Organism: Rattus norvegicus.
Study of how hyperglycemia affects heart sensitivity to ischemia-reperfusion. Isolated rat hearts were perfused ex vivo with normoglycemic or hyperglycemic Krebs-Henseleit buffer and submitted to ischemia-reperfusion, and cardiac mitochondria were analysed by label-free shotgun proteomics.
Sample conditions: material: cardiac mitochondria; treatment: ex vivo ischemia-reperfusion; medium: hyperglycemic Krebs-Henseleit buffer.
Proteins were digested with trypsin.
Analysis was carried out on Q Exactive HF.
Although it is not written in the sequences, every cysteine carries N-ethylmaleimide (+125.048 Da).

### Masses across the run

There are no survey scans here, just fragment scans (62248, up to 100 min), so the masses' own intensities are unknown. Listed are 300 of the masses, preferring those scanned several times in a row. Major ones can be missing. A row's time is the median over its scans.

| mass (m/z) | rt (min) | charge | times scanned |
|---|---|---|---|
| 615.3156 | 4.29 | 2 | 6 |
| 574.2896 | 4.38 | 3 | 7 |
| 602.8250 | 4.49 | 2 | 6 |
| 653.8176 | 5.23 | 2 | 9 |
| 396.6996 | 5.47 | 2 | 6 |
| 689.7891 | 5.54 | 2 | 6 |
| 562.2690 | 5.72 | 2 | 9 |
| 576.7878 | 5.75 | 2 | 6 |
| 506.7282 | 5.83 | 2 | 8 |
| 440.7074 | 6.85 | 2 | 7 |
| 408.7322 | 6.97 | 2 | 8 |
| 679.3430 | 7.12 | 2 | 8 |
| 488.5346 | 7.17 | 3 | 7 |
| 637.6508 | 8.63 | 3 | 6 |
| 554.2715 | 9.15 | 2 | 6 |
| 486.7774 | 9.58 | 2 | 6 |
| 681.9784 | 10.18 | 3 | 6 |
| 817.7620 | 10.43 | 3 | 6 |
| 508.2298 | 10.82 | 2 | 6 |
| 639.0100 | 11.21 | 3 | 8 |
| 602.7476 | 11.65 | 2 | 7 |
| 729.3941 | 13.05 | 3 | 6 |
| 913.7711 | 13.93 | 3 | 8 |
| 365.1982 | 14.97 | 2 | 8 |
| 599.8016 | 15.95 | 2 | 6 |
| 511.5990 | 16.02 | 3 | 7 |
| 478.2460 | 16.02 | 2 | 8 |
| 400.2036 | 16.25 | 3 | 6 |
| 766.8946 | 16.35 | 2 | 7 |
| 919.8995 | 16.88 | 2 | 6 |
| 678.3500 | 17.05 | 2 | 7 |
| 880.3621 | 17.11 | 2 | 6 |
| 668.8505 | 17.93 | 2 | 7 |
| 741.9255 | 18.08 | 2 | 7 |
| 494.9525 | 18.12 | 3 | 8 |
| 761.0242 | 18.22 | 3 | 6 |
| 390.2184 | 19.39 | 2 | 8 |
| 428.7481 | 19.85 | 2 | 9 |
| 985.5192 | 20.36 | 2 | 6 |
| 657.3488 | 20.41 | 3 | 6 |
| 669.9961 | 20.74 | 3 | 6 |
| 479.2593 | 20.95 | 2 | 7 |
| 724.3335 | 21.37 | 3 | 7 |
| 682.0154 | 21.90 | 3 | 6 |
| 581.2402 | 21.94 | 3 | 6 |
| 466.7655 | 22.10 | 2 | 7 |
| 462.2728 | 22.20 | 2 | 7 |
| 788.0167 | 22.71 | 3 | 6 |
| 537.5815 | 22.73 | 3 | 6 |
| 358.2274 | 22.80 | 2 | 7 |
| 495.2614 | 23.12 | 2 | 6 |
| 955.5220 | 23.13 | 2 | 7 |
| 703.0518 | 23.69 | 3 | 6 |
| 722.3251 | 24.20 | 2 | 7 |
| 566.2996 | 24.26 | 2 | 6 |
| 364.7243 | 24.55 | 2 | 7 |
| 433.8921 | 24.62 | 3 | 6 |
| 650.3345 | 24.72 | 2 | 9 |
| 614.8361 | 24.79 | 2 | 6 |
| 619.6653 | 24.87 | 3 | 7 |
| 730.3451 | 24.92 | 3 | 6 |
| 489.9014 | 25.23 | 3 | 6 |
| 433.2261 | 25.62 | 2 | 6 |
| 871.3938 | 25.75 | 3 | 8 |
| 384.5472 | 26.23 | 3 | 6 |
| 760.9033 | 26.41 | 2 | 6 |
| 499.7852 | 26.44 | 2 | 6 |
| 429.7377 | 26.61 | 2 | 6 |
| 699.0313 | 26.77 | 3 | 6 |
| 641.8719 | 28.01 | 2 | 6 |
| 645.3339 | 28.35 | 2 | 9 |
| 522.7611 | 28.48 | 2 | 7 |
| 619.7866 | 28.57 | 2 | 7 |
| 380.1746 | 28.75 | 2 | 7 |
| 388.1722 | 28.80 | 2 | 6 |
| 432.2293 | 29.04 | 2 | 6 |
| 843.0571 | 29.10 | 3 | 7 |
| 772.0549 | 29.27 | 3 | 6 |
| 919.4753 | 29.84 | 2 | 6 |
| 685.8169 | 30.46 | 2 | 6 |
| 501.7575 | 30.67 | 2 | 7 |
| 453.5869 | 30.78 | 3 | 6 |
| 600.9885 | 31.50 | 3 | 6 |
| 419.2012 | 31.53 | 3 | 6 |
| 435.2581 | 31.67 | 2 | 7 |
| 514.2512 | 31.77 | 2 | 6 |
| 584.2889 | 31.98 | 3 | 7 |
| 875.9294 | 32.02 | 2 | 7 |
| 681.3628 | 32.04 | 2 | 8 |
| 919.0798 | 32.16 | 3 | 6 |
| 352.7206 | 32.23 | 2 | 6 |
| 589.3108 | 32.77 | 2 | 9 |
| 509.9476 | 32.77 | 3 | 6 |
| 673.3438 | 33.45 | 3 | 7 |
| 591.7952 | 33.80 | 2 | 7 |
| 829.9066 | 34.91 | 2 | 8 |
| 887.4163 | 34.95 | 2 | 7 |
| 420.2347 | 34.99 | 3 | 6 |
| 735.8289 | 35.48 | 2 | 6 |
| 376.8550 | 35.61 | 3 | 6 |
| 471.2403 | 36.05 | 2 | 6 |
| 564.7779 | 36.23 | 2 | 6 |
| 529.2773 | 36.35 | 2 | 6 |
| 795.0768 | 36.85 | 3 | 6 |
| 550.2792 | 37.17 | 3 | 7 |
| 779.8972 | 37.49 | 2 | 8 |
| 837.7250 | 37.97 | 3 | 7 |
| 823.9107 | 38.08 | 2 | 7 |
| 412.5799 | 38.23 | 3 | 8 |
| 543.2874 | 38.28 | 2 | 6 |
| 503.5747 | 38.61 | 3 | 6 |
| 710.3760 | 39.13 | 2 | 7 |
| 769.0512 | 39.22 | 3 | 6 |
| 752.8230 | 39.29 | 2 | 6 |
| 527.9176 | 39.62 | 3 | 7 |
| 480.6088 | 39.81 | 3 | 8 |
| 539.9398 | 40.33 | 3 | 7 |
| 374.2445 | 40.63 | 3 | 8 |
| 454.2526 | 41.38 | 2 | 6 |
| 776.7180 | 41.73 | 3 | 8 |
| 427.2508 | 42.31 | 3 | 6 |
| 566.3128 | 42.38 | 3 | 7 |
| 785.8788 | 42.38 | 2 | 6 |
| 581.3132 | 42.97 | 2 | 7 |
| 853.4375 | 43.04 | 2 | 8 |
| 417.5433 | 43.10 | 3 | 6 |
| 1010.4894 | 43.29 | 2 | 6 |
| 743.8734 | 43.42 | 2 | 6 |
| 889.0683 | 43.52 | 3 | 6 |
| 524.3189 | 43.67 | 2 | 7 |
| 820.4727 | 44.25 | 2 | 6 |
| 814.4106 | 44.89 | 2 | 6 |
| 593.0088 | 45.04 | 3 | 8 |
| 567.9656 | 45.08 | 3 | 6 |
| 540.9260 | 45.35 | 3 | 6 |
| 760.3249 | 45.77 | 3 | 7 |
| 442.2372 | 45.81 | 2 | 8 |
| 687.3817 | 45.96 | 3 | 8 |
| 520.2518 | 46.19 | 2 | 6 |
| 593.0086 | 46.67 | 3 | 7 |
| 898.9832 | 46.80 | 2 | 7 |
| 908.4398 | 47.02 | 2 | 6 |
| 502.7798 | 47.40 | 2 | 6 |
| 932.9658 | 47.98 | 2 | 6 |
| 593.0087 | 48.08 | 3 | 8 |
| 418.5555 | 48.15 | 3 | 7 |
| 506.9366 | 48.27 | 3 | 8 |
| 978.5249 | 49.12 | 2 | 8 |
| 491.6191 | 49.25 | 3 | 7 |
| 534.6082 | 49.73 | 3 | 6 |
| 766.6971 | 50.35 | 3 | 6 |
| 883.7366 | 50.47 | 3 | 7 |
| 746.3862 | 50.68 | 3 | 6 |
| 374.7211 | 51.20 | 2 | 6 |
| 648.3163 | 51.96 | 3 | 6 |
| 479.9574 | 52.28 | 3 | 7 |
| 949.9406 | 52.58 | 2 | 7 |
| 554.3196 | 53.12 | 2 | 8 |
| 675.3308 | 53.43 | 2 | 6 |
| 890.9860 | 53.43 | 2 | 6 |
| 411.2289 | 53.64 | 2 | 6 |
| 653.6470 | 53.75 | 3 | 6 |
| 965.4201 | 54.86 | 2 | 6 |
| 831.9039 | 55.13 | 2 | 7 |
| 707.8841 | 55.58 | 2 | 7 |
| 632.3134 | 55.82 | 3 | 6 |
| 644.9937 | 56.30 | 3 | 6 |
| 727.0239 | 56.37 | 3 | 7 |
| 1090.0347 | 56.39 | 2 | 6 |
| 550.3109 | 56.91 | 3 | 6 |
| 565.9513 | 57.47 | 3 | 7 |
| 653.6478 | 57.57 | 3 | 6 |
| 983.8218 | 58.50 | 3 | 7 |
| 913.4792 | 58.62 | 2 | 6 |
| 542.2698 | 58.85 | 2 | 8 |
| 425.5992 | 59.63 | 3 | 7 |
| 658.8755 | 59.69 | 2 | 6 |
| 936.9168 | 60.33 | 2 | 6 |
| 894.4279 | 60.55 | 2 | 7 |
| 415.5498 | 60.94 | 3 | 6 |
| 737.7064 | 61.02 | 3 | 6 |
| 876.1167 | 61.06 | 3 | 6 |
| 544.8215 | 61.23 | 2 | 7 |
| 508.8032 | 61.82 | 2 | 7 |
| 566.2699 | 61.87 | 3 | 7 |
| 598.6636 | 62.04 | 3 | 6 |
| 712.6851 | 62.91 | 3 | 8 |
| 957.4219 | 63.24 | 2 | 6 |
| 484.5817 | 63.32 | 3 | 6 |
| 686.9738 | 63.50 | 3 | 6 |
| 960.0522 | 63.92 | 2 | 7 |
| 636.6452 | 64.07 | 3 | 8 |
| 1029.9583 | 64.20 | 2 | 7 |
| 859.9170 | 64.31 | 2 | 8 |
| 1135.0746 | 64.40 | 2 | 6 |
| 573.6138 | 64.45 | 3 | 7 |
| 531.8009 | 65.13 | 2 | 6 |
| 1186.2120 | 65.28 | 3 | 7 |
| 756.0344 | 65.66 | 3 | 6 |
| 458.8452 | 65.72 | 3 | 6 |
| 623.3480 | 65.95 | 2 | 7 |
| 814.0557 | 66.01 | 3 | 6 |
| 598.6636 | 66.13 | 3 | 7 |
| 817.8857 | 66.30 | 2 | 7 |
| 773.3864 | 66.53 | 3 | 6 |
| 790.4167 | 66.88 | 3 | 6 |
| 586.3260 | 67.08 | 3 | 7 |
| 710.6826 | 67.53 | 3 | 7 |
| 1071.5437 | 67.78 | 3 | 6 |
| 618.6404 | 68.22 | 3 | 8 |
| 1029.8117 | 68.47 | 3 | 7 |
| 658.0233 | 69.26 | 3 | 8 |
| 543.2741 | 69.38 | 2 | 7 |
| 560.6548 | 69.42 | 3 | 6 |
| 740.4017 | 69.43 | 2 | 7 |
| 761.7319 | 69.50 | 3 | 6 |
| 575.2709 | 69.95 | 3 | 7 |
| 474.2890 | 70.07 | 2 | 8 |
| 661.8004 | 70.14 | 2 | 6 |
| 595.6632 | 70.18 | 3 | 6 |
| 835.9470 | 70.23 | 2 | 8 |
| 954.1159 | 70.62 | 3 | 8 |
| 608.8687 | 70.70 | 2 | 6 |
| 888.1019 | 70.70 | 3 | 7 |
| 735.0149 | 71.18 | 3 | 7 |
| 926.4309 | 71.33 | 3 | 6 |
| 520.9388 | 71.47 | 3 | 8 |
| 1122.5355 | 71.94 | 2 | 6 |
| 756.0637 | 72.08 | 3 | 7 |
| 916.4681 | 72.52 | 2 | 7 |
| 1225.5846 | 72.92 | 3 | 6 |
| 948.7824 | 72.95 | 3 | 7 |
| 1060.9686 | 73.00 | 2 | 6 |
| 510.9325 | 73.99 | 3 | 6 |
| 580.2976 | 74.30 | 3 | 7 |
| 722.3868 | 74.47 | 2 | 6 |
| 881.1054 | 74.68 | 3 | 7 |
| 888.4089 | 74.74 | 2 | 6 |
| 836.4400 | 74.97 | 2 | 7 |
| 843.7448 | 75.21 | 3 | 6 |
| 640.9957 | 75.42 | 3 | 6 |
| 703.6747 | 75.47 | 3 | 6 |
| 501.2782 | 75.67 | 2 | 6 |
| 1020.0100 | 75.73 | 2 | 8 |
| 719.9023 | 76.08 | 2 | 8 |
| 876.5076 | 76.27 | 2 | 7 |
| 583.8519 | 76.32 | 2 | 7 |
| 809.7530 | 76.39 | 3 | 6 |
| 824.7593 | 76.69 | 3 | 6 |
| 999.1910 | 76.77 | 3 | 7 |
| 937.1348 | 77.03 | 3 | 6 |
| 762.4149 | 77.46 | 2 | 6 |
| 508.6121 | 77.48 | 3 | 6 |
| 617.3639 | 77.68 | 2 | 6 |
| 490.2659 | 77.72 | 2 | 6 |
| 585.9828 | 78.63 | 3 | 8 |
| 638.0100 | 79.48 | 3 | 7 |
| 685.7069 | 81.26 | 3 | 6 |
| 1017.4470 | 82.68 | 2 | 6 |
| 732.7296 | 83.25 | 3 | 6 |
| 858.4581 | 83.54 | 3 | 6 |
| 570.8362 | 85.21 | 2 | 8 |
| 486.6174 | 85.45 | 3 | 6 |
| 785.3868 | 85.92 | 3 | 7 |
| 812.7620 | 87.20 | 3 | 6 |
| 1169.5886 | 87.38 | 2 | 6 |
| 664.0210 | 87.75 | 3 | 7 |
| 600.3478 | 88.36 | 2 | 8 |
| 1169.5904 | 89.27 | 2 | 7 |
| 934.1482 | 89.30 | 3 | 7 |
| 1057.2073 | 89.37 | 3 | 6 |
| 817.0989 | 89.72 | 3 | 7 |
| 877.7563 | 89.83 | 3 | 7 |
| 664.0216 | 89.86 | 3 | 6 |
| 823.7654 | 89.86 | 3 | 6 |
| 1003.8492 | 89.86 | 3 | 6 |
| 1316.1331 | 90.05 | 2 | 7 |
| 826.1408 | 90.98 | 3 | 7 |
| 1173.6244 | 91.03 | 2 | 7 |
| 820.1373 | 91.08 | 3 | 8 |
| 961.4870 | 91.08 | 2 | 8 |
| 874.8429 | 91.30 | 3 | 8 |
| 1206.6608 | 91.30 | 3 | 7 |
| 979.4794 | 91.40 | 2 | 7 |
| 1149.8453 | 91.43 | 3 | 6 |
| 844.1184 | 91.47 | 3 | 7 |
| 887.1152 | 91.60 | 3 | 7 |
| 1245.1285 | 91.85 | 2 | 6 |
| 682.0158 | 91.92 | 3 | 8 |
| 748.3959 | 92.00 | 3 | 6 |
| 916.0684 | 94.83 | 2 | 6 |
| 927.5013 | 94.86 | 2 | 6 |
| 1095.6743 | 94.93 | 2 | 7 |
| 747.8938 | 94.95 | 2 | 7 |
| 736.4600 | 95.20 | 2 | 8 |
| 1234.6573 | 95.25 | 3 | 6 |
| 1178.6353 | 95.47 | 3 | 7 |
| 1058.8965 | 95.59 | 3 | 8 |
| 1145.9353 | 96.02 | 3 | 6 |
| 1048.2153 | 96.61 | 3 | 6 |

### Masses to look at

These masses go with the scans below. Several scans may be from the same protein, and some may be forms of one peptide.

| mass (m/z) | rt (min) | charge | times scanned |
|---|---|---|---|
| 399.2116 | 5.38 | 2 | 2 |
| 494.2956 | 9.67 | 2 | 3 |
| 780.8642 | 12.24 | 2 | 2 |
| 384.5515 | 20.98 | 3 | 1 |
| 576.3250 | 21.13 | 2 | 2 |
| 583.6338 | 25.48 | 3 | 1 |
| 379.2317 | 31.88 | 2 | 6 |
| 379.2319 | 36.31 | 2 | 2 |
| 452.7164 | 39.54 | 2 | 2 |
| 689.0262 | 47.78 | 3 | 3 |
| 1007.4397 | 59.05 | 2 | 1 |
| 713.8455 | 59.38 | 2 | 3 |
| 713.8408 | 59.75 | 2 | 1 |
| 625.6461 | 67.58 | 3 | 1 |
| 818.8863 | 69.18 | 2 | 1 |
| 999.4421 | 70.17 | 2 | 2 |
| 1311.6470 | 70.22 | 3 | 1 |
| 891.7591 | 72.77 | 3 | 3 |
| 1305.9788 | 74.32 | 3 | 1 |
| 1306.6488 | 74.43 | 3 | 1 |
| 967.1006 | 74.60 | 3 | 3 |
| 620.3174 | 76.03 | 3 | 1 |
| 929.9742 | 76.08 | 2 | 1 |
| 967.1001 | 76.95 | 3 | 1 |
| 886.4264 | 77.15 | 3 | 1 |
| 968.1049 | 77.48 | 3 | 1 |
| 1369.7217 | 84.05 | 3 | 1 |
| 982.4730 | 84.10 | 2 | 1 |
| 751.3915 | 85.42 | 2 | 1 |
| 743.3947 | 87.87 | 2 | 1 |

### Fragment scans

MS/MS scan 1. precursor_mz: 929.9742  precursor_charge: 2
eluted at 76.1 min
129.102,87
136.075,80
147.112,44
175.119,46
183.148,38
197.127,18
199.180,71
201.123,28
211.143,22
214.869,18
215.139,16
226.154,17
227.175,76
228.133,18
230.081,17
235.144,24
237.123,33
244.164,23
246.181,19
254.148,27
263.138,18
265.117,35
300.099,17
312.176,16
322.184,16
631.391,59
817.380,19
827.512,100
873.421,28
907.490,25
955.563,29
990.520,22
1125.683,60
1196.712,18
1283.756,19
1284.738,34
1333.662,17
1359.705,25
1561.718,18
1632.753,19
Fragment matches: y1 147.112; y2 246.181; y9 990.520; y12 1333.662; y13 1561.718; y14 1632.753; y15++ 873.421; b2 227.175; y1-H2O 129.102; a2 199.180
First choice: ILACDDLDEAAKMVVK (90%)

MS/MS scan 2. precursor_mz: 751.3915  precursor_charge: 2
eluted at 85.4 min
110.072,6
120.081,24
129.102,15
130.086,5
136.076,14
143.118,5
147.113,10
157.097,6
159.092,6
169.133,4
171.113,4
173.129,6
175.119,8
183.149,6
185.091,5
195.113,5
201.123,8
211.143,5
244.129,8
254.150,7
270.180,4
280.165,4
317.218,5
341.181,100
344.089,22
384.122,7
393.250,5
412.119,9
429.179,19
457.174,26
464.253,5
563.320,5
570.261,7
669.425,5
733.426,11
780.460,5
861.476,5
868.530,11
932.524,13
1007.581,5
Fragment matches: y1 147.113; y3 317.218; y4 464.253; y5 563.320; y7 733.426; y8 861.476; y9 932.524; b2 344.089; b3 457.174; b4 570.261; y1-H2O 129.102; y1-NH3 130.086; y7-CH4SO 669.425; a3 429.179; int. GIV 270.180
First choice: CDIIAQGIVM(+15.99)AVK (99%)

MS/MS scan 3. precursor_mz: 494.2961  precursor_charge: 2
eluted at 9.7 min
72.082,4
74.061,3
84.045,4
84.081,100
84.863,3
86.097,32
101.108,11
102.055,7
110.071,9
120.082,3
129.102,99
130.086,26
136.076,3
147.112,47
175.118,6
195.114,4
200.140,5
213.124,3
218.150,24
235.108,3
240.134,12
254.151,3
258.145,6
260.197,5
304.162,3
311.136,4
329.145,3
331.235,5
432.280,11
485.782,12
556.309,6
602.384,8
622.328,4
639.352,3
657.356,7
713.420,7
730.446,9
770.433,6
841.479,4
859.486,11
Fragment matches: y1 147.112; y2 218.150; y3 331.235; y4 432.280; y6 602.384; y7 730.446; y8 859.486; b2 258.145; b5 556.309; b6 657.356; b7 770.433; b8 841.479; y1-H2O 129.102; y1-NH3 130.086; y2-H2O 200.140; y7-NH3 713.420; b2-H2O 240.134; b6-H2O 639.352; a1 101.108; prec-NH3++ 485.782; int. EQA-H2O 311.136; int. EQA 329.145; imm(V) 72.082; imm(T) 74.061; imm(E-H2O) 84.045; imm(K-NH3) 84.081; imm(L/I) 86.097; imm(E) 102.055
First choice: KEQAVTLAK (99%)

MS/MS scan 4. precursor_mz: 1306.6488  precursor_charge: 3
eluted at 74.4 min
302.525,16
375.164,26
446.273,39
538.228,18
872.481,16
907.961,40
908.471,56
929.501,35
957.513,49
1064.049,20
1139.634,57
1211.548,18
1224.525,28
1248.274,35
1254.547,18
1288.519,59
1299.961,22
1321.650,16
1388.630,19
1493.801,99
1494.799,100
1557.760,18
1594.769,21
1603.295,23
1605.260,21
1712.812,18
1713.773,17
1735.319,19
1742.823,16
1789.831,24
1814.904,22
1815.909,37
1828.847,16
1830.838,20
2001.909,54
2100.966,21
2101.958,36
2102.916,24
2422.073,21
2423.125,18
Fragment matches: y3 446.273; y7 872.481; y8 929.501; y10 1139.634; y13 1493.801; y16 1814.904; y16++ 907.961; y17++ 957.513; y29++ 1603.295; y33+++ 1248.274; b16 1789.831; b18 2001.909; b19 2100.966; b22 2422.073; b22++ 1211.548; b25++ 1388.630; b32++ 1735.319; y29-NH3++ 1594.769; b30-H2O++ 1605.260; prec-NH3+++ 1299.961; int. PYN 375.164; int. PYNY 538.228; y16++ isotope 908.471; y13 isotope 1494.799; y16 isotope 1815.909; b19 isotope 2101.958
First choice: ATPYNYPVPVRDNGNMPDVPSHPQEPLGPSLEWLK at M+3 (45%); else ATPYNYPVPVRDNGNMPDVPSHPQEPLGPSLEWIK at M+3 (45%)
Leucine and isoleucine cannot be told apart here.

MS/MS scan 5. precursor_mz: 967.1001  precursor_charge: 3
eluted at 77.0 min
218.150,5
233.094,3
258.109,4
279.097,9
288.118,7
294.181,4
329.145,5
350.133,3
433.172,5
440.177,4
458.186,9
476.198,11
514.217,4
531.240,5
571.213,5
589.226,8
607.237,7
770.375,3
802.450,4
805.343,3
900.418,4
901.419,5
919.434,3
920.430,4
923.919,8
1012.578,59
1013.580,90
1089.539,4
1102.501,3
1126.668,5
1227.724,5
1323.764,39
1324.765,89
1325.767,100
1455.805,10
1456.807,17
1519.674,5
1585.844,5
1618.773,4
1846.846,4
Fragment matches: y2 218.150; y9 1089.539; y13 1519.674; y16 1846.846; y16++ 923.919; b2 279.097; b3 350.133; b4-H2O 433.172
First choice: YDATM(+15.99)VEINPMVEDADGKVLCMDAK (90%)
Likely co-fragmented peptide: TSSAEMPTIPLGSAVEAIR, charge 2, m/z 965.50; its peaks: b5 476.198; b6 607.237; b8 805.343; y10 1012.578; y13 1323.764

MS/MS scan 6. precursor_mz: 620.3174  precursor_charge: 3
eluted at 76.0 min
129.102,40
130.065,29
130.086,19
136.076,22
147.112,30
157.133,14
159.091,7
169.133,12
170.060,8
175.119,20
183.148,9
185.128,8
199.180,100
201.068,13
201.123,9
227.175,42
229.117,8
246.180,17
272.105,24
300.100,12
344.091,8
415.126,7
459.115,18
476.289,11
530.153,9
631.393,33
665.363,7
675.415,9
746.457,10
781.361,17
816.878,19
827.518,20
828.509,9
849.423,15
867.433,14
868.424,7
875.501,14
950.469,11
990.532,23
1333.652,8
Same neutral mass as scan 1, in a different charge state and at about the same time. Recurring here: scan 1's b2, y1, y2, y9 and y12.
Fragment matches: y1 147.112; y2 246.180; y4 476.289; y6 675.415; y7 746.457; y8 875.501; y9 990.532; y12 1333.652; y13++ 781.361; y14++ 816.878; b2 227.175; y1-H2O 129.102; y1-NH3 130.086; a2 199.180; int. LA-CO 157.133; int. LA 185.128; int. DL-CO 201.123; int. DL 229.117; int. AC-CO 272.105; int. AC 300.100; int. CD 344.091; int. ACD 415.126; int. CDD 459.115; int. ACDD 530.153
First choice: ILACDDLDEAAKMVVK (99%)

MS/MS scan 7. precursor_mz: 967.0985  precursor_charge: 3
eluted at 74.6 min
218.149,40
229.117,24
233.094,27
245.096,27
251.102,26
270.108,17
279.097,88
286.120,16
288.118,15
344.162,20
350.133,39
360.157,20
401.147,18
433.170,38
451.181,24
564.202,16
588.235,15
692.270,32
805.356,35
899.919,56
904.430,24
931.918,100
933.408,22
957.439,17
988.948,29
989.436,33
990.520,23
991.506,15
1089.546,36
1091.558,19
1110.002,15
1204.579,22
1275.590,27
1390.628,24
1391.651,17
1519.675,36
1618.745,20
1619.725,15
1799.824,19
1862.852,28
Same precursor as scan 5, but 2 min earlier. A modification may sit on another residue here, which would move the fragments between the two sites. Recurring here: scan 5's b2, b3, y2, y9 and y13.
Fragment matches: y2 218.149; y5 692.270; y6 805.356; y7 904.430; y9 1089.546; y10 1204.579; y11 1275.590; y12 1390.628; y13 1519.675; y14 1618.745; y16 1862.852; y16++ 931.918; y17++ 988.948; y19++ 1110.002; b2 279.097; b3 350.133; b4 451.181; y16-CH4SO++ 899.919; b4-H2O 433.170; b5-H2O 564.202; b18-H2O++ 989.436; a2 251.102; int. VE 229.117; int. TM 233.094; int. PM(+15.99) 245.096; int. DAT-H2O 270.108; int. DAT 288.118; int. PM(+15.99)V 344.162; int. MVE 360.157; int. PM(+15.99)VED 588.235
First choice: YDATMVEINPM(+15.99)VEDADGKVLCMDAK (99%)

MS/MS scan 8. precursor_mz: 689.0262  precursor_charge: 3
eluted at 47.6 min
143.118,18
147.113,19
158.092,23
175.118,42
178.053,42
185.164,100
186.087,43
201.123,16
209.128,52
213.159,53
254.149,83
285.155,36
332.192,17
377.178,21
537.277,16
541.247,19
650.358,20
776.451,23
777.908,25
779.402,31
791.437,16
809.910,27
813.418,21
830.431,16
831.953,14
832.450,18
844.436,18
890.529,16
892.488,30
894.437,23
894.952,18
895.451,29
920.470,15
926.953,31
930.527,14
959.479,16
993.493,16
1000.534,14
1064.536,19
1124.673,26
Fragment matches: y1 147.113; y3 332.192; y8 894.437; y9 993.493; y10 1064.536; y15++ 809.910; y17++ 926.953; b2 213.159; y8-CH4SO 830.431; y10-CH4SO 1000.534; y15-CH4SO++ 777.908; y17-CH4SO++ 894.952; a2 185.164; y17-CH4SO++ isotope 895.451
First choice: IVFSPEEAKAVSSQM(+15.99)IGQK (90%)

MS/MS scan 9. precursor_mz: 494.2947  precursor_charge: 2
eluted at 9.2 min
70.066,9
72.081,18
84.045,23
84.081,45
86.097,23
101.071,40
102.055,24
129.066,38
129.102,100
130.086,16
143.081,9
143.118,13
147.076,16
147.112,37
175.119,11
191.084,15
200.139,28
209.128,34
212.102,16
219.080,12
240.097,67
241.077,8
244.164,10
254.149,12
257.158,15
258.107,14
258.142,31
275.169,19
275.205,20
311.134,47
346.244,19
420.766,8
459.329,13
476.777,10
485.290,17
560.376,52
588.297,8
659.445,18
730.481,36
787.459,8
Fragment matches: y1 147.112; y2 275.205; y3 346.244; y4 459.329; y5 560.376; y6 659.445; y7 730.481; b2 258.107; y1-H2O 129.102; y1-NH3 130.086; y8-H2O++ 420.766; b2-H2O 240.097; b3-H2O 311.134; a1 102.055; prec-H2O++ 485.290; int. AK 200.139; imm(V) 72.081; imm(E-H2O) 84.045; imm(K-NH3) 84.081; imm(L/I) 86.097; imm(Q) 101.071
First choice: EQAVTLAKK (99%)

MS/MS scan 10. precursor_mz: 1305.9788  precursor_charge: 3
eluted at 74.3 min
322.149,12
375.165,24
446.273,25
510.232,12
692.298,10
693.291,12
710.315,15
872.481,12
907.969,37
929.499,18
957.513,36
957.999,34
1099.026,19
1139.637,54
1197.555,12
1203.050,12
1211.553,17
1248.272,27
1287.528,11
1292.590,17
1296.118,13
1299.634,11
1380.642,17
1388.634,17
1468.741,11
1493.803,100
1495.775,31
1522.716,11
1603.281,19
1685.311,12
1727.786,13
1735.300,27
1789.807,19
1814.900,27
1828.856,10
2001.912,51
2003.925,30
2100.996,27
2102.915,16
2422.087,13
Fragment matches: y3 446.273; y7 872.481; y8 929.499; y10 1139.637; y13 1493.803; y16++ 907.969; y17++ 957.513; y29++ 1603.281; y33+++ 1248.272; b6 710.315; b16 1789.807; b18 2001.912; b19 2100.996; b22 2422.087; b22++ 1211.553; b25++ 1388.634; b32++ 1735.300; y32-NH3++ 1814.900; b6-H2O 692.298; b6-NH3 693.291; b22-NH3++ 1203.050; prec-H2O+++ 1299.634; int. PSH 322.149; int. PYN 375.165
First choice: ATPYNYPVPVRDNGNMPDVPSHPQEPLGPSLEWLK at M+1 (45%); else ATPYNYPVPVRDNGNMPDVPSHPQEPLGPSLEWIK at M+1 (45%)
Leucine and isoleucine cannot be told apart here.

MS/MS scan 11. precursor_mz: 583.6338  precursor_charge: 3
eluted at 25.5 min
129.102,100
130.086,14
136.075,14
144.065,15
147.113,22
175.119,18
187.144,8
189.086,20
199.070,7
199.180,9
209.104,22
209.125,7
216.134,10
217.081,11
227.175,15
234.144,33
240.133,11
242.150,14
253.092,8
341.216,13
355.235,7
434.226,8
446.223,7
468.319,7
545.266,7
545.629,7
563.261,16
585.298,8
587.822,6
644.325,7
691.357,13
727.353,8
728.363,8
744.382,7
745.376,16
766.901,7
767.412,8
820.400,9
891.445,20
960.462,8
Fragment matches: y1 147.113; y2 234.144; y4 434.226; y5 563.261; y6 691.357; y7 820.400; y8 891.445; y8++ 446.223; y14++ 766.901; b2 217.081; b6 644.325; b7 745.376; y1-H2O 129.102; y1-NH3 130.086; y2-H2O 216.134; y4-NH3++ 209.104; y5-H2O 545.266; b2-H2O 199.070; b7-H2O 727.353; b11-NH3++ 585.298; a2 189.086
First choice: DTGEKLTIAEKEAESK (99%)

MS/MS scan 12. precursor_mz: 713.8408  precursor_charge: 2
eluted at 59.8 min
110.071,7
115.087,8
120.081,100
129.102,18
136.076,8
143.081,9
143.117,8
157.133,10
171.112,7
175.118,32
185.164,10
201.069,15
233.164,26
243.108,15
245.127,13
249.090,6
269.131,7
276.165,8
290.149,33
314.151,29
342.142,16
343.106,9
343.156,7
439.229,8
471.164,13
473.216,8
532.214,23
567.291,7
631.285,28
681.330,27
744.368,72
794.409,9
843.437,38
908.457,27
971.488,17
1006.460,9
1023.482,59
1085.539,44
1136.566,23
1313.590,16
Fragment matches: y1 175.118; y3 532.214; y4 631.285; y5 744.368; y6 843.437; y7 971.488; y8 1085.539; y9 1313.590; b2 342.142; a2 314.151; int. CNQ 471.164
First choice: ICNQVLVCER (90%)

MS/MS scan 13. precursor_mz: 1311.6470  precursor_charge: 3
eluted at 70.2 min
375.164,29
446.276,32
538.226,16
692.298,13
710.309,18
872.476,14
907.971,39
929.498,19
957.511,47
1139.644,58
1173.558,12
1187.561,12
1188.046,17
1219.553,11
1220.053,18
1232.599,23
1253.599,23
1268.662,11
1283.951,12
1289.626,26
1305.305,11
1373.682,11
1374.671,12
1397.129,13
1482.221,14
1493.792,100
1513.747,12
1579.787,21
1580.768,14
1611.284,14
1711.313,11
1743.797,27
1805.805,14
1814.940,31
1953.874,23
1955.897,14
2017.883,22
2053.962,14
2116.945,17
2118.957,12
Fragment matches: y3 446.276; y7 872.476; y8 929.498; y10 1139.644; y11 1268.662; y13 1493.792; y16 1814.940; y16++ 907.971; y17++ 957.511; y29++ 1611.284; y33+++ 1253.599; b6 710.309; b12 1373.682; b16 1805.805; b18 2017.883; b19 2116.945; b22++ 1219.553; b6-H2O 692.298; prec-CH4SO+++ 1289.626; prec-NH3+++ 1305.305; int. PYN 375.164; int. PYNY 538.226; b22++ isotope 1220.053
First choice: ATPYNYPVPVRDNGNM(+15.99)PDVPSHPQEPLGPSLEWLK at M+2 (45%); else ATPYNYPVPVRDNGNM(+15.99)PDVPSHPQEPLGPSLEWIK at M+2 (45%)
Leucine and isoleucine cannot be told apart here.

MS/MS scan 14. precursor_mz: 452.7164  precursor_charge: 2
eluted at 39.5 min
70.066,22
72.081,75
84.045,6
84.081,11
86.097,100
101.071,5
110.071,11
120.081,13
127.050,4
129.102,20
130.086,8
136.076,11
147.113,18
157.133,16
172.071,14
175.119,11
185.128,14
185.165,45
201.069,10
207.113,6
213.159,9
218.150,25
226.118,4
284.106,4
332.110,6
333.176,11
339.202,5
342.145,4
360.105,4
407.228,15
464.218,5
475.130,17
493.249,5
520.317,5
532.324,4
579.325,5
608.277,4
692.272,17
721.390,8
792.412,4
Fragment matches: y1 147.113; y2 218.150; y3 333.176; y4 464.218; y5 692.272; b2 213.159; y1-H2O 129.102; y1-NH3 130.086; a2 185.165; int. CM-CO 332.110; int. LC 342.145; int. CM 360.105; int. CMD 475.130; imm(V) 72.081; imm(K-NH3) 84.081; imm(L/I) 86.097
First choice: VLCMDAK (99%)

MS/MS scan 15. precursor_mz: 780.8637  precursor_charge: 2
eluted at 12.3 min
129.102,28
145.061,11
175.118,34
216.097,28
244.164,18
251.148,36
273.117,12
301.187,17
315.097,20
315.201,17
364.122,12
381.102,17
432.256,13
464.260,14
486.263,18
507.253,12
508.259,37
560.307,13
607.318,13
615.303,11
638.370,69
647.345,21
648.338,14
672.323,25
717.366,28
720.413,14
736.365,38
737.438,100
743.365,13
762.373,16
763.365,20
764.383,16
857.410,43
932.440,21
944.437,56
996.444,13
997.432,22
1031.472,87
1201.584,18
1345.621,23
Fragment matches: y2 244.164; y3 301.187; y5 486.263; y6 615.303; y7 672.323; y8 743.365; y10 857.410; y11 944.437; y12 1031.472; y14 1201.584; y16 1345.621; b2 216.097; b3 273.117; y1-H2O 129.102
First choice: SQGSGLSSGGAGEGQGPK (99%)

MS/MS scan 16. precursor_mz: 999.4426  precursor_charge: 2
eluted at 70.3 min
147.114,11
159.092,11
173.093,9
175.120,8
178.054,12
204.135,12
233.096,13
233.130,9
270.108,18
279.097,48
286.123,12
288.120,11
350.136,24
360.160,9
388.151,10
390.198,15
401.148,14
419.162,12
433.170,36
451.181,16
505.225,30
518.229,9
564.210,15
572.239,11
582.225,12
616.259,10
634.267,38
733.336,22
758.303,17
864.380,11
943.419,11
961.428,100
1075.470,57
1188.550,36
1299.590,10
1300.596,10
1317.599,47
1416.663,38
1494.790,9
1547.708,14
Against scan 7, this peptide measures about 901.40 Da lighter. Shared peaks include that scan's b2, b3 and b4. Moved by the same mass: scan 7's y16 to 961.428 (y9 here).
Fragment matches: y1 147.114; y2 204.135; y4 390.198; y5 505.225; y6 634.267; y7 733.336; y8 864.380; y9 961.428; y10 1075.470; y11 1188.550; y12 1317.599; y13 1416.663; y14 1547.708; b2 279.097; b3 350.136; b4 451.181; b5 582.225; y6-H2O 616.259; y9-H2O 943.419; y12-H2O 1299.590; b4-H2O 433.170; b5-H2O 564.210; int. AT 173.093; int. TM 233.096; int. DAT-H2O 270.108; int. DAT 288.120; int. MVE 360.160; int. DATM 419.162; int. PMVED 572.239; y12-H2O isotope 1300.596
First choice: YDATMVEINPMVEDADGK (99%)

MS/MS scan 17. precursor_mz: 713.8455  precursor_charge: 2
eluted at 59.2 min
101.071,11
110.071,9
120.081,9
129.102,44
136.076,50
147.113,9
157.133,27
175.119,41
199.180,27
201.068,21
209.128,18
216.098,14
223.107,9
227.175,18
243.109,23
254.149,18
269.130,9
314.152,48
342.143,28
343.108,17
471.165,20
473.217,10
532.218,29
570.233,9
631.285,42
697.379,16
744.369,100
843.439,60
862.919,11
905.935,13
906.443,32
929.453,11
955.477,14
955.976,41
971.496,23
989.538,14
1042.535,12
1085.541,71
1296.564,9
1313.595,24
The same precursor as scan 12. Recurring here: scan 12's y1, y3, y4, y5, y6, y7, y8 and y9.
Fragment matches: y1 175.119; y3 532.218; y4 631.285; y5 744.369; y6 843.439; y7 971.496; y8 1085.541; y9 1313.595; b2 342.143; y9-NH3 1296.564; a2 314.152; int. NQ 243.109; int. CN 343.108; int. CNQ 471.165; int. CNQV 570.233; imm(Q) 101.071
First choice: ICNQVLVCER (99%)

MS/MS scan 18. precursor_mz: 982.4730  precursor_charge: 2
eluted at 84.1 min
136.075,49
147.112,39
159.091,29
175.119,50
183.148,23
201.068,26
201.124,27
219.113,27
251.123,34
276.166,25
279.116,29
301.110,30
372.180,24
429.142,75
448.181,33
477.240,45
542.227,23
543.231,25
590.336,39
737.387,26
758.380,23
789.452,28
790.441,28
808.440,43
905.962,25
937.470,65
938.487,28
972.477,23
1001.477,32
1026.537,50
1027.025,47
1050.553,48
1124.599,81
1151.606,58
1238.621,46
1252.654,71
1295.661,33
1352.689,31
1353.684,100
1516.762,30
Fragment matches: y1 175.119; y5 477.240; y7 737.387; y8 808.440; y9 937.470; y10 1050.553; y11 1151.606; y12 1252.654; y13 1353.684; y14 1516.762; b2 219.113; b5 448.181; int. IS 201.124; imm(Y) 136.075
First choice: FAGGDYTTTLEAFISASGR (99%)

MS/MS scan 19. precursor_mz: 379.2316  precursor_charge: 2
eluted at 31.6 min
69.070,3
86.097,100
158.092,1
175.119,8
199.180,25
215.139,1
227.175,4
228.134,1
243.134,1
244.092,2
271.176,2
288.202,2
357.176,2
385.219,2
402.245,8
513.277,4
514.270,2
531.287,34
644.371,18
Fragment matches: y1 175.119; y2 288.202; y5 531.287; y6 644.371; b2 227.175; y1-NH3 158.092; y2-NH3 271.176; y3-H2O 385.219; y5-H2O 513.277; a2 199.180; int. GAD 244.092; int. LGAD 357.176; imm(L/I) 86.097
First choice: LLGADIR (75%); else something else (25%)

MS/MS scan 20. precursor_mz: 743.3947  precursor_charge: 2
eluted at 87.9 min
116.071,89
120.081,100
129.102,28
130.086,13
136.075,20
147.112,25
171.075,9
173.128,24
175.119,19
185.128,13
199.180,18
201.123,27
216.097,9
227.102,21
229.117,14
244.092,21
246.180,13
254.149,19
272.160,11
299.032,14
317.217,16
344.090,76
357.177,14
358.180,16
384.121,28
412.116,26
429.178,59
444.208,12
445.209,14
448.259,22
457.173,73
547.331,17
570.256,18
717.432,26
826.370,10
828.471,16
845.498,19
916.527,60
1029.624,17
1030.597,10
Compared with scan 2, this peptide measures about 15.99 Da lighter. Recurring here: scan 2's b2, b3, b4, y1 and y3. Shifted by that mass: scan 2's y4 to 448.259, y5 to 547.331, y7 to 717.432, y8 to 845.498, y9 to 916.527.
Fragment matches: y1 147.112; y2 246.180; y3 317.217; y4 448.259; y5 547.331; y7 717.432; y8 845.498; y9 916.527; y10 1029.624; b2 344.090; b3 457.173; b4 570.256; b7 826.370; y1-H2O 129.102; y1-NH3 130.086; y8-NH3 828.471; a3 429.178; int. IA 185.128; int. DI-CO 201.123; int. DI 229.117
First choice: CDIIAQGIVMAVK (99%)

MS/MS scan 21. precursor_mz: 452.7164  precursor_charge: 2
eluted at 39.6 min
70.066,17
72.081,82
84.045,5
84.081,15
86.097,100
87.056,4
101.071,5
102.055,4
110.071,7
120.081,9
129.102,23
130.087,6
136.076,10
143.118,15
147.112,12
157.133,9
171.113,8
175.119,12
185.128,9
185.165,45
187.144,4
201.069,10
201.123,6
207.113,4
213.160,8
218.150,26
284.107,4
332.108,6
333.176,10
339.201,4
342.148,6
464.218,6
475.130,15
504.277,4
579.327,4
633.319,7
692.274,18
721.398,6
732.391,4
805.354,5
The same precursor as scan 14 and at about the same time. The peaks in common include that scan's b2, y1, y2, y3, y4 and y5.
Fragment matches: y1 147.112; y2 218.150; y3 333.176; y4 464.218; y5 692.274; y6 805.354; b2 213.160; y1-H2O 129.102; y1-NH3 130.087; y2-NH3 201.123; a2 185.165; int. LC 342.148; int. CMD 475.130; imm(V) 72.081; imm(K-NH3) 84.081; imm(L/I) 86.097
First choice: VLCMDAK (99%)

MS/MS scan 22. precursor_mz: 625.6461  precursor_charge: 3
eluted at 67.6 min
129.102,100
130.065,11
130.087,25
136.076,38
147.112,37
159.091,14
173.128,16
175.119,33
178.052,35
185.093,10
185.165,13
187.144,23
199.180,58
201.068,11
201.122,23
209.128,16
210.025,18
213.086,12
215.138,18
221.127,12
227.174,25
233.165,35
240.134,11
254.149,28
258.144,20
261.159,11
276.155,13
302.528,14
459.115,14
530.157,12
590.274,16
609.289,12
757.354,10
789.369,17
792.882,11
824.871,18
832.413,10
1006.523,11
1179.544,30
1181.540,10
Compared with scan 1, the neutral mass is about 15.98 Da heavier. Shared peaks include that scan's b2 and y1. Shifted by that mass: that scan's y9 to 1006.523.
Fragment matches: y1 147.112; y3++ 173.128; y9 1006.523; y13++ 789.369; y14++ 824.871; b2 227.174; y1-H2O 129.102; y1-NH3 130.087; y14-CH4SO++ 792.882; a2 199.180; int. CDD 459.115; int. ACDD 530.157
First choice: ILACDDLDEAAKM(+15.99)VVK (90%)

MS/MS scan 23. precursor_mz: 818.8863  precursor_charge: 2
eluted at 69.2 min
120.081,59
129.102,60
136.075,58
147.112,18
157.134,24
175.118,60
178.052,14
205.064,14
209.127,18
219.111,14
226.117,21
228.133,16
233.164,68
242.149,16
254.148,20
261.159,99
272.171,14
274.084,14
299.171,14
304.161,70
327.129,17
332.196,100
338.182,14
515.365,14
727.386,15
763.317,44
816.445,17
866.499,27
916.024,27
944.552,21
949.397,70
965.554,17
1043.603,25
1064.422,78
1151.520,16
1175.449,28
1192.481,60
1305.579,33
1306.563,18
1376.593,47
Fragment matches: y1 175.118; y2 304.161; y6 763.317; y7 949.397; y8 1064.422; y9 1192.481; y11 1376.593; b2 261.159; b3 332.196; y9-NH3 1175.449; a2 233.164; int. FA 219.111; int. LQ 242.149; imm(F) 120.081
First choice: IFALQDWSQEDER (99%)

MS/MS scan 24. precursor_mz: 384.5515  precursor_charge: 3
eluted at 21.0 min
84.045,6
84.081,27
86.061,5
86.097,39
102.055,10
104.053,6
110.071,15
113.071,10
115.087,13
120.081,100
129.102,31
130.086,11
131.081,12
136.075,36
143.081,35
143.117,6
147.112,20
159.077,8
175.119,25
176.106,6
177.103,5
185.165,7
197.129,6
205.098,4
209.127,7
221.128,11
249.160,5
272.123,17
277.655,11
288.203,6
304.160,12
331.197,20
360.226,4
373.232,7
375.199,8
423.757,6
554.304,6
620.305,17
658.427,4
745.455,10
Fragment matches: y1 147.112; y4 360.226; y7 658.427; y8 745.455; y8++ 373.232; y9++ 423.757; b2 159.077; y1-H2O 129.102; y1-NH3 130.086; a2 131.081; imm(K-NH3) 84.081; imm(L/I) 86.097; imm(F) 120.081
First choice: GTFTSGLKGGVK (99%)

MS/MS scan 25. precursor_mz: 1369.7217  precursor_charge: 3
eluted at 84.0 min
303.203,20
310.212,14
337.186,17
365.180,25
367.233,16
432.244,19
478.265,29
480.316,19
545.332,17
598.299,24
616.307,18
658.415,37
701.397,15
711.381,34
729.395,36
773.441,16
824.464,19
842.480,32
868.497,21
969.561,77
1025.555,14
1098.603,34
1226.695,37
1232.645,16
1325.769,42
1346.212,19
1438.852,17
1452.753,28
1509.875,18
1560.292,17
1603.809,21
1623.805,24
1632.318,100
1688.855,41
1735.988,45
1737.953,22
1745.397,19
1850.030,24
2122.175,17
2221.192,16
Fragment matches: y3 303.203; y4 432.244; y5 545.332; y6 658.415; y7 773.441; y9 969.561; y10 1098.603; y11 1226.695; y12 1325.769; y13 1438.852; y14 1509.875; y16 1735.988; y16++ 868.497; y17 1850.030; y19++ 1025.555; y23++ 1232.645; y25++ 1346.212; y28++ 1452.753; y30++ 1560.292; y31++ 1603.809; y32++ 1632.318; y33++ 1688.855; y34++ 1745.397; b6 616.307; b7 729.395; b8 842.480; y32-NH3++ 1623.805; b6-H2O 598.299; b7-H2O 711.381; b8-H2O 824.464; a7 701.397; int. PVL 310.212; int. GPVL 367.233; int. PVLIG 480.316
First choice: SFQGPVLIGSSQGGVNIEDVAAENPEAIVKEPVDIIEGVK at M+2 (99%)

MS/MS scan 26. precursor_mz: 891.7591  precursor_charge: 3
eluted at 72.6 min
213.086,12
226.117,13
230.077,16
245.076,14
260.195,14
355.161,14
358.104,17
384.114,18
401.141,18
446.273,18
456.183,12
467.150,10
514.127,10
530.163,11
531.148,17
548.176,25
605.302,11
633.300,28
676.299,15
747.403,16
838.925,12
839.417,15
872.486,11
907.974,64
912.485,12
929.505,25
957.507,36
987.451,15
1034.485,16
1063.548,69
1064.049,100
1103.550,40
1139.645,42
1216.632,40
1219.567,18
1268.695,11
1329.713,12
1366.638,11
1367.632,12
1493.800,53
Fragment matches: y2 260.195; y3 446.273; y7 872.486; y8 929.505; y10 1139.645; y11 1268.695; y13 1493.800; y13++ 747.403; y16++ 907.974; y17++ 957.507; y19++ 1063.548; b2 230.077; b4 401.141; b5 548.176; y8-NH3 912.485; b4-NH3 384.114; b5-H2O 530.163; b5-NH3 531.148; int. PD 213.086; int. PQ 226.117; int. PQE 355.161; int. PDVPSH 633.300; int. PSHPQE 676.299; y19++ isotope 1064.049
First choice: DNGNM(+15.99)PDVPSHPQEPLGPSLEWLK (50%); else DNGNM(+15.99)PDVPSHPQEPLGPSLEWIK (50%)
Leucine and isoleucine cannot be told apart here.

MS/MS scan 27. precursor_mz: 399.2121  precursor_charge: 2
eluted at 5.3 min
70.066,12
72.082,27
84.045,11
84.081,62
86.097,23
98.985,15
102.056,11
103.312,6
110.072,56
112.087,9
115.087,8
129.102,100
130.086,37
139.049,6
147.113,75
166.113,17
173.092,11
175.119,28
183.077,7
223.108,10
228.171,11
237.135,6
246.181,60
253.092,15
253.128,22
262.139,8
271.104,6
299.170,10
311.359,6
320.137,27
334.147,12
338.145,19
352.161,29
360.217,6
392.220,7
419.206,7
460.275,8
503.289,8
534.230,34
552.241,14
Fragment matches: y1 147.113; y2 246.181; y4 460.275; y5++ 299.170; b3 338.145; b5 552.241; y1-H2O 129.102; y1-NH3 130.086; y2-H2O 228.171; b2-H2O 183.077; b3-H2O 320.137; b4-H2O 419.206; b5-H2O 534.230; a1 102.056; a2 173.092; int. HV 237.135; int. HVD 352.161; imm(V) 72.082; imm(E-H2O) 84.045; imm(K-NH3) 84.081; imm(H) 110.072
First choice: EAHVDVK (75%); else something else (25%)

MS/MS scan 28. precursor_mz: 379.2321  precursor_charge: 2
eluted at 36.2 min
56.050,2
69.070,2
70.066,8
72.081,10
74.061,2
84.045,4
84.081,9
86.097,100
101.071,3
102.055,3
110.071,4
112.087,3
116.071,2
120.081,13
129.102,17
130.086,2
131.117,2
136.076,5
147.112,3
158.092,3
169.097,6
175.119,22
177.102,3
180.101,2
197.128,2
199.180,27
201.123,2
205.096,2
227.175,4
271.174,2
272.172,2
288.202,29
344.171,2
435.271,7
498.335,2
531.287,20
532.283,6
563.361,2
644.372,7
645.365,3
Fragment matches: y1 175.119; y2 288.202; y5 531.287; y6 644.372; b2 227.175; y1-NH3 158.092; y2-NH3 271.174; a2 199.180; imm(L/I) 86.097; imm(R-NH3) 112.087
First choice: LLGADIR (45%); else something else (55%)

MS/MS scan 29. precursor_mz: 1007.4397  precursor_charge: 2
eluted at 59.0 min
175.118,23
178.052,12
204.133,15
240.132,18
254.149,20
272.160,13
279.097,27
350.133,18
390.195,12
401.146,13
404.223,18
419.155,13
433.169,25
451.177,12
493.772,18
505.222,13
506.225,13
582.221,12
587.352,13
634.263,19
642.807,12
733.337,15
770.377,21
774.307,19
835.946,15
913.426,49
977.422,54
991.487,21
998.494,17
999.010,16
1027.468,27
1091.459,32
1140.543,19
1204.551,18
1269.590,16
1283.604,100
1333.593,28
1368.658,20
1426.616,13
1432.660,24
Relative to scan 16, this peptide measures about 15.99 Da heavier. The peaks in common include that scan's b3, b4, b5, y2, y4, y5, y6 and y7. Shifted by that mass: that scan's y9 to 977.422, y10 to 1091.459, y11 to 1204.551, y12 to 1333.593, y13 to 1432.660.
Fragment matches: y2 204.133; y4 390.195; y5 505.222; y6 634.263; y7 733.337; y9 977.422; y10 1091.459; y11 1204.551; y12 1333.593; y13 1432.660; b2 279.097; b3 350.133; b4 451.177; b5 582.221; y9-CH4SO 913.426; y10-CH4SO 1027.468; y11-CH4SO 1140.543; y12-CH4SO 1269.590; y13-CH4SO 1368.658; b4-H2O 433.169; int. DATM 419.155
First choice: YDATMVEINPM(+15.99)VEDADGK (99%)

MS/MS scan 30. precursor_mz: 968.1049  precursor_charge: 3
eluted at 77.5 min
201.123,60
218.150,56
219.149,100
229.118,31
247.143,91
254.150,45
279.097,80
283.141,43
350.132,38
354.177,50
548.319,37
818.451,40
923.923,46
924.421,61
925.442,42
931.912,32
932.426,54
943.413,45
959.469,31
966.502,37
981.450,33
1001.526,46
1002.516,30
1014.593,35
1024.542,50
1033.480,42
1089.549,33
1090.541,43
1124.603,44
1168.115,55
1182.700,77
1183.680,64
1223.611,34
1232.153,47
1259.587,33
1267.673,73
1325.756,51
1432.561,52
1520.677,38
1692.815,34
Fragment matches: y2 218.150; y9 1089.549; y16++ 923.923; b2 279.097; b3 350.132; y2-NH3 201.123; y16++ isotope 924.421
First choice: YDATM(+15.99)VEINPMVEDADGKVLCMDAK at M+3 (35%); else YDATMVEINPM(+15.99)VEDADGKVLCMDAK at M+3 (15%); else YDATM(+15.99)VEIN(+0.98)PMVEDADGKVLCMDAK at M+2 (5%); else something else (45%)

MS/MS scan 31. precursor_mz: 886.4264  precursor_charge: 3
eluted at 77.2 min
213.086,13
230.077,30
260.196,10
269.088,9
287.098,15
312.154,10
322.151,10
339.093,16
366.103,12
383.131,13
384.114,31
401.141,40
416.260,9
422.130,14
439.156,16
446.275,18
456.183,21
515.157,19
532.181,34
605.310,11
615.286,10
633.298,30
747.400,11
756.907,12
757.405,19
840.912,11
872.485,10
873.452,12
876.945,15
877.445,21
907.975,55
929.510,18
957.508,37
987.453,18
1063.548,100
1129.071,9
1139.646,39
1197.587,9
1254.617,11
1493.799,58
Fragment matches: y2 260.196; y3 446.275; y7 872.485; y8 929.510; y10 1139.646; y13 1493.799; y13++ 747.400; y16++ 907.975; y17++ 957.508; y19++ 1063.548; y20++ 1129.071; b2 230.077; b3 287.098; b4 401.141; b5 532.181; b3-H2O 269.088; b4-H2O 383.131; b4-NH3 384.114; b5-NH3 515.157; int. PD 213.086; int. PDV 312.154; int. PSH 322.151; int. PDVPSH 633.298
First choice: DNGNMPDVPSHPQEPLGPSLEWLK (50%); else DNGNMPDVPSHPQEPLGPSLEWIK (50%)
Leucine and isoleucine cannot be told apart here.

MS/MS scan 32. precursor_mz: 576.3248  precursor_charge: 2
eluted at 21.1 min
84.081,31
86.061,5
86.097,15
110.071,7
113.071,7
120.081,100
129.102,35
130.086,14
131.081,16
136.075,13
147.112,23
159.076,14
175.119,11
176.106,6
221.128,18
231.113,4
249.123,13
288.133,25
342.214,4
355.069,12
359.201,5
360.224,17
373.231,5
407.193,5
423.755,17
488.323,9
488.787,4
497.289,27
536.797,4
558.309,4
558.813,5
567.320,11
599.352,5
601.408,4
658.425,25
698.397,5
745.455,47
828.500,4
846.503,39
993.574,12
The same neutral mass as scan 24, at another charge and at about the same time. Shared peaks include that scan's b2, y1, y4, y7, y8, y8++ and y9++.
Fragment matches: y1 147.112; y4 360.224; y5 488.323; y6 601.408; y7 658.425; y8 745.455; y8++ 373.231; y9 846.503; y9++ 423.755; y10 993.574; y10++ 497.289; b2 159.076; b4 407.193; y1-H2O 129.102; y1-NH3 130.086; y4-H2O 342.214; y9-H2O 828.500; b3-H2O 288.133; a2 131.081; prec-H2O++ 567.320; int. TF-CO 221.128; int. TF-H2O 231.113; int. TF 249.123; imm(K-NH3) 84.081; imm(L/I) 86.097; imm(F) 120.081
First choice: GTFTSGLKGGVK (99%)

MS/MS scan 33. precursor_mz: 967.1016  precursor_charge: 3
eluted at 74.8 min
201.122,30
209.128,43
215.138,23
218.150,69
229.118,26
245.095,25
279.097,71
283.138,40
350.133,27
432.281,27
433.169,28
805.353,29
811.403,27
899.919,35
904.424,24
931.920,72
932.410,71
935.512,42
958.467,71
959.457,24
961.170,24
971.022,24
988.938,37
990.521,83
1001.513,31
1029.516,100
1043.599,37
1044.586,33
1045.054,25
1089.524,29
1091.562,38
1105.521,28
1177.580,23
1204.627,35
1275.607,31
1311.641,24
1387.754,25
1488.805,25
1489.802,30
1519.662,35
The same precursor as scan 5, but 2 min earlier. A modification may sit on another residue here, which would move the fragments between the two sites. Recurring here: that scan's b2, b3, y2, y9 and y13.
Fragment matches: y2 218.150; y6 805.353; y7 904.424; y9 1089.524; y11 1275.607; y13 1519.662; y16++ 931.920; y17++ 988.938; b2 279.097; b3 350.133; y2-NH3 201.122; y16-CH4SO++ 899.919; b4-H2O 433.169
First choice: YDATMVEINPM(+15.99)VEDADGKVLCMDAK (90%)
Likely co-fragmented peptide: KLGGNCIFAPANVTSEKEVQAALTLAK, charge 3, m/z 966.85; its peaks: y4 432.281; b9 1029.516; y10 1043.599; b12 1311.641

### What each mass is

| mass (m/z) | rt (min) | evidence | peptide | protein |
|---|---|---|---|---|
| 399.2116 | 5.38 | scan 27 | EAHVDVK (uncertain) | Sucla2, if the peptide is right |
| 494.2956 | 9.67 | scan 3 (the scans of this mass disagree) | KEQAVTLAK | Sucla2 |
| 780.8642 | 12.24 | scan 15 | SQGSGLSSGGAGEGQGPK | Eprs1 |
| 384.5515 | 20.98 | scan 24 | GTFTSGLKGGVK | Sucla2 |
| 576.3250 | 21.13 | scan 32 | GTFTSGLKGGVK | Sucla2 |
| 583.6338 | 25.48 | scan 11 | DTGEKLTIAEKEAESK | Eprs1 |
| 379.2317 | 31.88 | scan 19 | LLGADIR (uncertain) | Eprs1 (or a close relative), if the peptide is right |
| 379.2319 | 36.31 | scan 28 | LLGADIR (only a guess) | Eprs1 (or a close relative), if the peptide is right |
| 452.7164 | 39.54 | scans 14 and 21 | VLCMDAK | Sucla2 |
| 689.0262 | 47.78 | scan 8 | IVFSPEEAKAVSSQM(+15.99)IGQK | Sucla2 |
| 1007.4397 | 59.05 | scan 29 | YDATMVEINPM(+15.99)VEDADGK | Sucla2 |
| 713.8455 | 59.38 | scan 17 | ICNQVLVCER | Sucla2 |
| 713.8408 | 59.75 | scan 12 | ICNQVLVCER | Sucla2 |
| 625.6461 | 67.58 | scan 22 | ILACDDLDEAAKM(+15.99)VVK | Sucla2 |
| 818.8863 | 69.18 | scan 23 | IFALQDWSQEDER | Sucla2 |
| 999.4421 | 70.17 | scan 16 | YDATMVEINPMVEDADGK | Sucla2 |
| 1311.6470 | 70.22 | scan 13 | ATPYNYPVPVRDNGNM(+15.99)PDVPSHPQEPLGPSLEWLK at M+2 (I or L uncertain) | Ndufa3 |
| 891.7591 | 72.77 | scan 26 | DNGNM(+15.99)PDVPSHPQEPLGPSLEWLK (I or L uncertain) | Ndufa3 |
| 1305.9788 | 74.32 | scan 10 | ATPYNYPVPVRDNGNMPDVPSHPQEPLGPSLEWLK at M+1 (I or L uncertain) | Ndufa3 |
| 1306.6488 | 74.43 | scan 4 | ATPYNYPVPVRDNGNMPDVPSHPQEPLGPSLEWLK at M+3 (I or L uncertain) | Ndufa3 |
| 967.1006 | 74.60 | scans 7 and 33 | YDATMVEINPM(+15.99)VEDADGKVLCMDAK | Sucla2 |
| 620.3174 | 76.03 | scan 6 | ILACDDLDEAAKMVVK | Sucla2 |
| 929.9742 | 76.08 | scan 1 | ILACDDLDEAAKMVVK | Sucla2 |
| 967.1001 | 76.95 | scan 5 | YDATM(+15.99)VEINPMVEDADGKVLCMDAK | Sucla2 |
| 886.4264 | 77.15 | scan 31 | DNGNMPDVPSHPQEPLGPSLEWLK (I or L uncertain) | Ndufa3 |
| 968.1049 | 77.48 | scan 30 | YDATM(+15.99)VEINPMVEDADGKVLCMDAK at M+3 (only a guess) | Sucla2, if the peptide is right |
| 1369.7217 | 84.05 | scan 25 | SFQGPVLIGSSQGGVNIEDVAAENPEAIVKEPVDIIEGVK at M+2 | Sucla2 |
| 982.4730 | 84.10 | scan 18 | FAGGDYTTTLEAFISASGR | Eprs1 |
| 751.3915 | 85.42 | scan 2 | CDIIAQGIVM(+15.99)AVK | Sucla2 |
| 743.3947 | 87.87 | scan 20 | CDIIAQGIVMAVK | Sucla2 |

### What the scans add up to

- Scans 1, 2, 3, 5, 6, 7, 8, 9, 12, 14, 16, 17, 20, 21, 22, 23, 24, 25, 29, 32 and 33: 12 peptides of Succinate--CoA ligase [ADP-forming] subunit beta, mitochondrial (Sucla2, F1LM47). These scans cover residues 94-124, 136-145, 161-210, 235-259, 273-285, 369-381 and 412-427 of its 448 residues. Scans 27 and 30 may belong here too.
- Scans 4, 10, 13, 26 and 31: 2 peptides of NADH dehydrogenase [ubiquinone] 1 alpha subcomplex subunit 3 (Ndufa3, A0ABK0M3U7). These scans cover residues 72-106 of its 108 residues.
- Scans 11, 15 and 18: 3 peptides of Bifunctional glutamate/proline--tRNA ligase (Eprs1, A0A8I6GJ92). These scans cover residues 999-1016, 1223-1241 and 1392-1407 of its 1519 residues. Scans 19 and 28 may belong here too.